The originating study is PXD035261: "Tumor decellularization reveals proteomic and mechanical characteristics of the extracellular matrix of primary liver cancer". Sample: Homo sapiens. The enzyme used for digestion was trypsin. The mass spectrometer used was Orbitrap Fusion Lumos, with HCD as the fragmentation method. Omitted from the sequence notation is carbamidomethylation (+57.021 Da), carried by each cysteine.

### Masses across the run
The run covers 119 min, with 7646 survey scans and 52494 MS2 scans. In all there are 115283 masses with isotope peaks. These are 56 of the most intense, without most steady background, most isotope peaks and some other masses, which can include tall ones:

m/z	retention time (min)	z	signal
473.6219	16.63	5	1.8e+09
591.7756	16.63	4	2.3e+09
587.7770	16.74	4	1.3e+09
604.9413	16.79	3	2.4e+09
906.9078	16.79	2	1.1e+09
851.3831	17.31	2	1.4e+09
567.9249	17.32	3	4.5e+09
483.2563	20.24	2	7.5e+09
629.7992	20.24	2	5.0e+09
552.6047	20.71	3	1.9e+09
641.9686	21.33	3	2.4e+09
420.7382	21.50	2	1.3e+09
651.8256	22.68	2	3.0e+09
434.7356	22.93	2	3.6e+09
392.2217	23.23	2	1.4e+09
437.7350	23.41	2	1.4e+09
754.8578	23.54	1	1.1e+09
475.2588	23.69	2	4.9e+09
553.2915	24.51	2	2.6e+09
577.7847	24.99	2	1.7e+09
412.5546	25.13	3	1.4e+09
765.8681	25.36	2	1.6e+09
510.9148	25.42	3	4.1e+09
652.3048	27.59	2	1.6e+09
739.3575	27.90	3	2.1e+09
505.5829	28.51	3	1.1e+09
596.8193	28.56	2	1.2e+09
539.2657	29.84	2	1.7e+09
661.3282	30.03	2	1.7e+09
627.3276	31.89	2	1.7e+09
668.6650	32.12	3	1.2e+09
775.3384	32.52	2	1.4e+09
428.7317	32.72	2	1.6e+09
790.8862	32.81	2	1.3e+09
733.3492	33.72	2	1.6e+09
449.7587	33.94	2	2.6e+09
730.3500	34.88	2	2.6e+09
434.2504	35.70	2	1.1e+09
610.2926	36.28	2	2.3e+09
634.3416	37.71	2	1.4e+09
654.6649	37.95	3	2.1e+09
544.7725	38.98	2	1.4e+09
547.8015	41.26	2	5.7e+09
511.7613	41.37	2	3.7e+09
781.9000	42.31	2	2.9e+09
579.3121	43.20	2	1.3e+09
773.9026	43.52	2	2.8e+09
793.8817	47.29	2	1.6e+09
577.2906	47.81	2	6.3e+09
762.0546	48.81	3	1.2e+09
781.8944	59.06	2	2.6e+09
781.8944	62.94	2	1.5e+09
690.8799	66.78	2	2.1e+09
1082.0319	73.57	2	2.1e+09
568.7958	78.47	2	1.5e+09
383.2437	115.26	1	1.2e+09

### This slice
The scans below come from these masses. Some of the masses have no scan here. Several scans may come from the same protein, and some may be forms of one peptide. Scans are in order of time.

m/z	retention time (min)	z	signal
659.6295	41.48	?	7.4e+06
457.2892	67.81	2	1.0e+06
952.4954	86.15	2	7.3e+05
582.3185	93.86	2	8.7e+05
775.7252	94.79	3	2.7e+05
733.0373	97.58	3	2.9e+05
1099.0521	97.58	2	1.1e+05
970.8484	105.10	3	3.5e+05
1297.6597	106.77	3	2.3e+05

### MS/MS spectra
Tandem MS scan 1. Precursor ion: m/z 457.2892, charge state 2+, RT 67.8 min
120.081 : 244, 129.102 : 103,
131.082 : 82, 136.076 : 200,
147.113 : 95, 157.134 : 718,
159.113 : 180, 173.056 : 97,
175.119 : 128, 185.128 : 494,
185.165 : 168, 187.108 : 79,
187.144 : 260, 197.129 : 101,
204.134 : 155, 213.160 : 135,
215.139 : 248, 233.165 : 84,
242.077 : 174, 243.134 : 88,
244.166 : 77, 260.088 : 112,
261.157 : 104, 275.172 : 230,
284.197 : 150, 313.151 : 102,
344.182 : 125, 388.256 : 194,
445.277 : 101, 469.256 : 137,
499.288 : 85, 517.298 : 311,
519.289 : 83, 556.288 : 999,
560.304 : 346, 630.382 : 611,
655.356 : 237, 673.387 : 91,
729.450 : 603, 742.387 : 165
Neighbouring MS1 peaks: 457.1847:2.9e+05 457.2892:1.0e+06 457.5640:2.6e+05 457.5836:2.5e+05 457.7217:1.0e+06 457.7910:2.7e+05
Labelled peaks: 147.11 is y1 +K, 275.17 is y2 +Q, 388.26 is y3 +L, 630.38 is y5 +Q(+0.98)L, 284.20 is b3 +LGL, 129.10 is y1-H2O
Ranked matches: {"LGLQ(+0.98)LLQK": "45%", "LGLLQ(+0.98)LQK": "10%", "something unlisted": "45%"}
Protein: Olfactomedin-like protein 2A (OLFML2A, Q68BL7), if the peptide is right

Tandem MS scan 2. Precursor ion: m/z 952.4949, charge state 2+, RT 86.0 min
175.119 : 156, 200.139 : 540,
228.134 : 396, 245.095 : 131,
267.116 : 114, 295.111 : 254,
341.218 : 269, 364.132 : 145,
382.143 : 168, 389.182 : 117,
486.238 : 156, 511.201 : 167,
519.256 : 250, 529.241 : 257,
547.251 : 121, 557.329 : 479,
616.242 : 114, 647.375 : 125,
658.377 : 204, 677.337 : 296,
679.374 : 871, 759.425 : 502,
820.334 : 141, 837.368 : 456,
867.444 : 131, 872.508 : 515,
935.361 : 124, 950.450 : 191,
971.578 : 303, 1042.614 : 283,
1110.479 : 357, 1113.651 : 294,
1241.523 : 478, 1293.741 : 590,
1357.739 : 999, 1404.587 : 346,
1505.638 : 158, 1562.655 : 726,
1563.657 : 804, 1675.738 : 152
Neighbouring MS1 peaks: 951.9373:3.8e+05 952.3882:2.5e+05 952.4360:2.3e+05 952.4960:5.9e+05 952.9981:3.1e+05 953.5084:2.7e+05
Labelled peaks: 557.33 is y5, 658.38 is y6 +T, 759.43 is y7 +T, 872.51 is y8 +I, 971.58 is y9 +V, 1042.61 is y10 +A, 1113.65 is y11 +A, 1357.74 is y13 +PM(+15.99), 679.37 is y13^2+, 867.44 is y17^2+, 228.13 is b3 +GIG, 547.25 is b6 +N(+0.98)GF, 1293.74 is y13-CH4SO, 647.38 is y13-CH4SO^2+, 529.24 is b6-H2O, 200.14 is a3, 519.26 is a6, 245.10 is int(PM(+15.99)), 389.18 is int(M(+15.99)AAV), 486.24 is int(PM(+15.99)AAV)
Ranked matches: {"GIGN(+0.98)GFPM(+15.99)AAVITTPEIAK": "70%", "GIGN(+0.98)GFP(+15.99)MAAVITTPEIAK": "25%"}
Protein: Alanine--glyoxylate aminotransferase 2, mitochondrial (AGXT2, Q9BYV1)

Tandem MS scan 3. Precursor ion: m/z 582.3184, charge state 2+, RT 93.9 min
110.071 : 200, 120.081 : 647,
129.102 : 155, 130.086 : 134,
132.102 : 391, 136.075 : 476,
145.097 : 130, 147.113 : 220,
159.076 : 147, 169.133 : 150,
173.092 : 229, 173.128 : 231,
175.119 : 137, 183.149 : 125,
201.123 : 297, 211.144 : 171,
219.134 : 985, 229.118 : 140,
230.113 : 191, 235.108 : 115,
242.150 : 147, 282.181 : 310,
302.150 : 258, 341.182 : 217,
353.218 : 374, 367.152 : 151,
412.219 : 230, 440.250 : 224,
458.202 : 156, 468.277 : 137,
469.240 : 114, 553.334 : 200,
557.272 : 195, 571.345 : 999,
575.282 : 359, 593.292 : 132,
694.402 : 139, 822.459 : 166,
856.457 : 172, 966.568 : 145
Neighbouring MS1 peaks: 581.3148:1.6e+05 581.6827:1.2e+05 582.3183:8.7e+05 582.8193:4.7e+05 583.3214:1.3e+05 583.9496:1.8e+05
Labelled peaks: 132.10 is y1 +I, 219.13 is y2 +S, 571.35 is y6, 173.09 is b2 +AT, 593.29 is b6, 201.12 is y2-H2O, 553.33 is y6-H2O, 302.15 is b3-H2O, 575.28 is b6-H2O, 856.46 is b9-H2O, 145.10 is a2, 159.08 is int(AS), 183.15 is int(PL-CO), 211.14 is int(PL), 230.11 is int(AAS), 235.11 is int(FS), 282.18 is int(PLA), 353.22 is int(PLAA), 440.25 is int(PLAAS), 120.08 is imm F
Ranked matches: {"ATFSSVPLAASI": "85%", "something unlisted": "15%"}
Protein: Basement membrane-specific heparan sulfate proteoglycan core protein (HSPG2, P98160)

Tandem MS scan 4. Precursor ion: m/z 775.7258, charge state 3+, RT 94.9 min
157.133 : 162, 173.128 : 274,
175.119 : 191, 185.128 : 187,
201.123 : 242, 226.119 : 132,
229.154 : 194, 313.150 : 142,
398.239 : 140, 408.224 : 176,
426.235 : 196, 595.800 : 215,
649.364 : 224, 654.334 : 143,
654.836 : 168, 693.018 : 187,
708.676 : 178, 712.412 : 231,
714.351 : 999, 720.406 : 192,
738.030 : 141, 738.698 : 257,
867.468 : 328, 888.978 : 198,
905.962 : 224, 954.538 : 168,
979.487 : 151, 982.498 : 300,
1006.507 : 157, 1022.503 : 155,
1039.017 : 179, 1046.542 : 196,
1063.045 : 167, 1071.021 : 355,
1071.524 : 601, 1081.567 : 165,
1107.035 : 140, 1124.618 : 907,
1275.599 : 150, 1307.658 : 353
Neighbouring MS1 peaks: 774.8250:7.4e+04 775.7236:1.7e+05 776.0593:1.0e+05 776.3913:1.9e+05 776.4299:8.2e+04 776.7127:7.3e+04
Labelled peaks: 175.12 is y1 +R, 649.36 is y5, 720.41 is y6 +A, 867.47 is y7 +F, 982.50 is y8 +D, 1081.57 is y9 +V, 1307.66 is y11 +PE, 654.33 is y11^2+, 1022.50 is y17^2+, 1071.02 is y18^2+ +P, 714.35 is y18^3+, 738.03 is y19^3+ +A, 185.13 is b2 +IA, 1039.02 is y18-CH4SO^2+, 157.13 is a2, 654.84 is y11^2+ isotope, 1071.52 is y18^2+ isotope
Ranked matches: {"IAPSM(+15.99)CITKPEVDFAVEVFR": "90%"}
Protein: Alanine--glyoxylate aminotransferase 2, mitochondrial (AGXT2, Q9BYV1)

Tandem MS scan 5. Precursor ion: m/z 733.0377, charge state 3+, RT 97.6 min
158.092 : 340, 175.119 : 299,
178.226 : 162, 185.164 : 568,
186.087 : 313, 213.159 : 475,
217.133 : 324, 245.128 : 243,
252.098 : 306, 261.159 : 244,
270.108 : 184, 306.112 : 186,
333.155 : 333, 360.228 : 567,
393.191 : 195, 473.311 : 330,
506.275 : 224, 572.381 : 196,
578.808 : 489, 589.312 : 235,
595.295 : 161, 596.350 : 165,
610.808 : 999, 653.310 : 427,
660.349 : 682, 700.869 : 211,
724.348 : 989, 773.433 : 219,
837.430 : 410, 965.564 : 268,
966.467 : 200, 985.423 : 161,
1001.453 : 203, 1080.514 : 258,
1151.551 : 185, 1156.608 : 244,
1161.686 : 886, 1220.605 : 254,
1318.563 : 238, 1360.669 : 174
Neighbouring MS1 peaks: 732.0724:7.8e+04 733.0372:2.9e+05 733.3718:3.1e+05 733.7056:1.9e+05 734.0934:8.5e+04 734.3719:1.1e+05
Labelled peaks: 175.12 is y1 +R, 393.19 is y3 +M(+15.99)A, 506.28 is y4 +L, 653.31 is y5 +M(+15.99), 724.35 is y6 +A, 837.43 is y7 +L, 966.47 is y8 +E, 1080.51 is y9 +N, 1151.55 is y10 +A, 213.16 is b2 +VI, 360.23 is b3 +F, 473.31 is b4 +L, 572.38 is b5 +V, 1360.67 is b13, 158.09 is y1-NH3, 245.13 is y4-NH3^2+, 589.31 is y5-CH4SO, 660.35 is y6-CH4SO, 773.43 is y7-CH4SO, 185.16 is a2, 186.09 is int(AN), 261.16 is int(IF)
Ranked matches: {"VIFLVNSGSEANELAM(+15.99)LM(+15.99)AR": "99%"}
Protein: Alanine--glyoxylate aminotransferase 2, mitochondrial (AGXT2, Q9BYV1)

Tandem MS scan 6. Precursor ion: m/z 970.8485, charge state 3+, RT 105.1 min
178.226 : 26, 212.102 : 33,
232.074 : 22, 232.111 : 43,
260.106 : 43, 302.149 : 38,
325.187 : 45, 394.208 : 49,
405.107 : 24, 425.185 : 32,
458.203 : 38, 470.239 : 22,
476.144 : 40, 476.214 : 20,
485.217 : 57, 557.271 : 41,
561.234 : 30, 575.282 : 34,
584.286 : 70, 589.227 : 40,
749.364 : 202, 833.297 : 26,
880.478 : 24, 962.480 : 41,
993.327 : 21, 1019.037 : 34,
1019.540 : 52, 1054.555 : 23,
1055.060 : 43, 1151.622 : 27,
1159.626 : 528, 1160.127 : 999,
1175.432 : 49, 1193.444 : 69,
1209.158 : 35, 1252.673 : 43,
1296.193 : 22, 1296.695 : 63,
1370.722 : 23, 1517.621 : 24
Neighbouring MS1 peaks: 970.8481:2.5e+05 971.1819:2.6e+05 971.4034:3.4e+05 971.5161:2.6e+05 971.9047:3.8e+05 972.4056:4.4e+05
Labelled peaks: 880.48 is y8, 1019.04 is y20^2+, 1054.56 is y21^2+ +A, 1159.63 is y23^2+ +PL, 1209.16 is y24^2+ +V, 1252.67 is y25^2+ +S, 1296.19 is y26^2+ +S, 302.15 is b3-H2O, 476.21 is b5-H2O, 575.28 is b6-H2O, 1019.54 is y20^2+ isotope, 1055.06 is y21^2+ isotope, 1160.13 is y23^2+ isotope, 1296.70 is y26^2+ isotope
Ranked matches: {"ATFSSVPLAASISAVSLEVAQ(+0.98)PGPSNRPR": "65%", "ATFSSVPLAASISAVSLEVAQPGPSN(+0.98)RPR": "10%", "something unlisted": "25%"}
Protein: Basement membrane-specific heparan sulfate proteoglycan core protein (HSPG2, P98160), if the peptide is right

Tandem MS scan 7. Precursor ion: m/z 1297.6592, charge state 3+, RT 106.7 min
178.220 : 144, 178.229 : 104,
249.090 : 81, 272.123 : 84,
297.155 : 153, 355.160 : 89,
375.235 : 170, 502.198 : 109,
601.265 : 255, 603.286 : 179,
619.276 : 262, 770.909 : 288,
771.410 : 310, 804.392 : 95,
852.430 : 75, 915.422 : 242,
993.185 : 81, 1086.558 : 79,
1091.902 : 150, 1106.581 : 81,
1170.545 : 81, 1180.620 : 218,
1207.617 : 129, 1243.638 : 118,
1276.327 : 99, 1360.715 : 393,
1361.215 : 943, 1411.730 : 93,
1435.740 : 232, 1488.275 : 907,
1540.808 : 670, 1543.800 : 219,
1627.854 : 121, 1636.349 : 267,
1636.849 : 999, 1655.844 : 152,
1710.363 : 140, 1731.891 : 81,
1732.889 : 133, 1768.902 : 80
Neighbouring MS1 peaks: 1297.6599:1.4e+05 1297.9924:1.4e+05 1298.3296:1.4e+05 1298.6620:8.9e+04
Labelled peaks: 375.24 is y3 +LSR, 1106.58 is y9, 1243.64 is y10 +H, 1540.81 is y13 +PSL, 770.91 is y13^2+, 1655.84 is y14 +D, 1360.72 is y24^2+, 1488.28 is y27^2+ +PGT, 1636.35 is y30^2+ +PAQ, 272.12 is b3 +GVN(+0.98), 619.28 is b6 +VTM(+15.99), 915.42 is b9 +PAQ, 1170.55 is b12 +PGT, 1543.80 is y28-NH3^2+, 601.27 is b6-H2O, 249.09 is int(TM(+15.99)), 297.16 is int(PAQ), 771.41 is y13^2+ isotope, 1361.22 is y24^2+ isotope, 1636.85 is y30^2+ isotope
Ranked matches: {"GVN(+0.98)VTM(+15.99)PAQPGTPPLSSTQLQIDPSLHEFQLVDLSR with an M+1 precursor": "90%"}
Protein: Basement membrane-specific heparan sulfate proteoglycan core protein (HSPG2, P98160)

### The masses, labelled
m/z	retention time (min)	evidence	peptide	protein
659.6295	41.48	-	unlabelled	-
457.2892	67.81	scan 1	LGLQ(+0.98)LLQK (only a guess)	OLFML2A, if the peptide is right
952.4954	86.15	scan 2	GIGN(+0.98)GFPM(+15.99)AAVITTPEIAK (site uncertain)	AGXT2
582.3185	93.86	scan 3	ATFSSVPLAASI	HSPG2
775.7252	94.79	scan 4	IAPSM(+15.99)CITKPEVDFAVEVFR	AGXT2
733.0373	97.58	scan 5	VIFLVNSGSEANELAM(+15.99)LM(+15.99)AR	AGXT2
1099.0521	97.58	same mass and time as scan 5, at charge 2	VIFLVNSGSEANELAM(+15.99)LM(+15.99)AR	AGXT2
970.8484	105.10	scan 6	ATFSSVPLAASISAVSLEVAQ(+0.98)PGPSNRPR (uncertain)	HSPG2, if the peptide is right
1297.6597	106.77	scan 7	GVN(+0.98)VTM(+15.99)PAQPGTPPLSSTQLQIDPSLHEFQLVDLSR with an M+1 precursor	HSPG2

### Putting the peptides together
- Scans 2, 4 and 5: 3 peptides of Alanine--glyoxylate aminotransferase 2, mitochondrial (AGXT2, Q9BYV1). These scans cover residues 163-182, 351-369 and 483-502 of its 514 residues.
- Scans 3 and 7: 2 peptides of Basement membrane-specific heparan sulfate proteoglycan core protein (HSPG2, P98160). These scans cover residues 552-587 and 1495-1506 of its 4391 residues. Scan 6 may belong here too.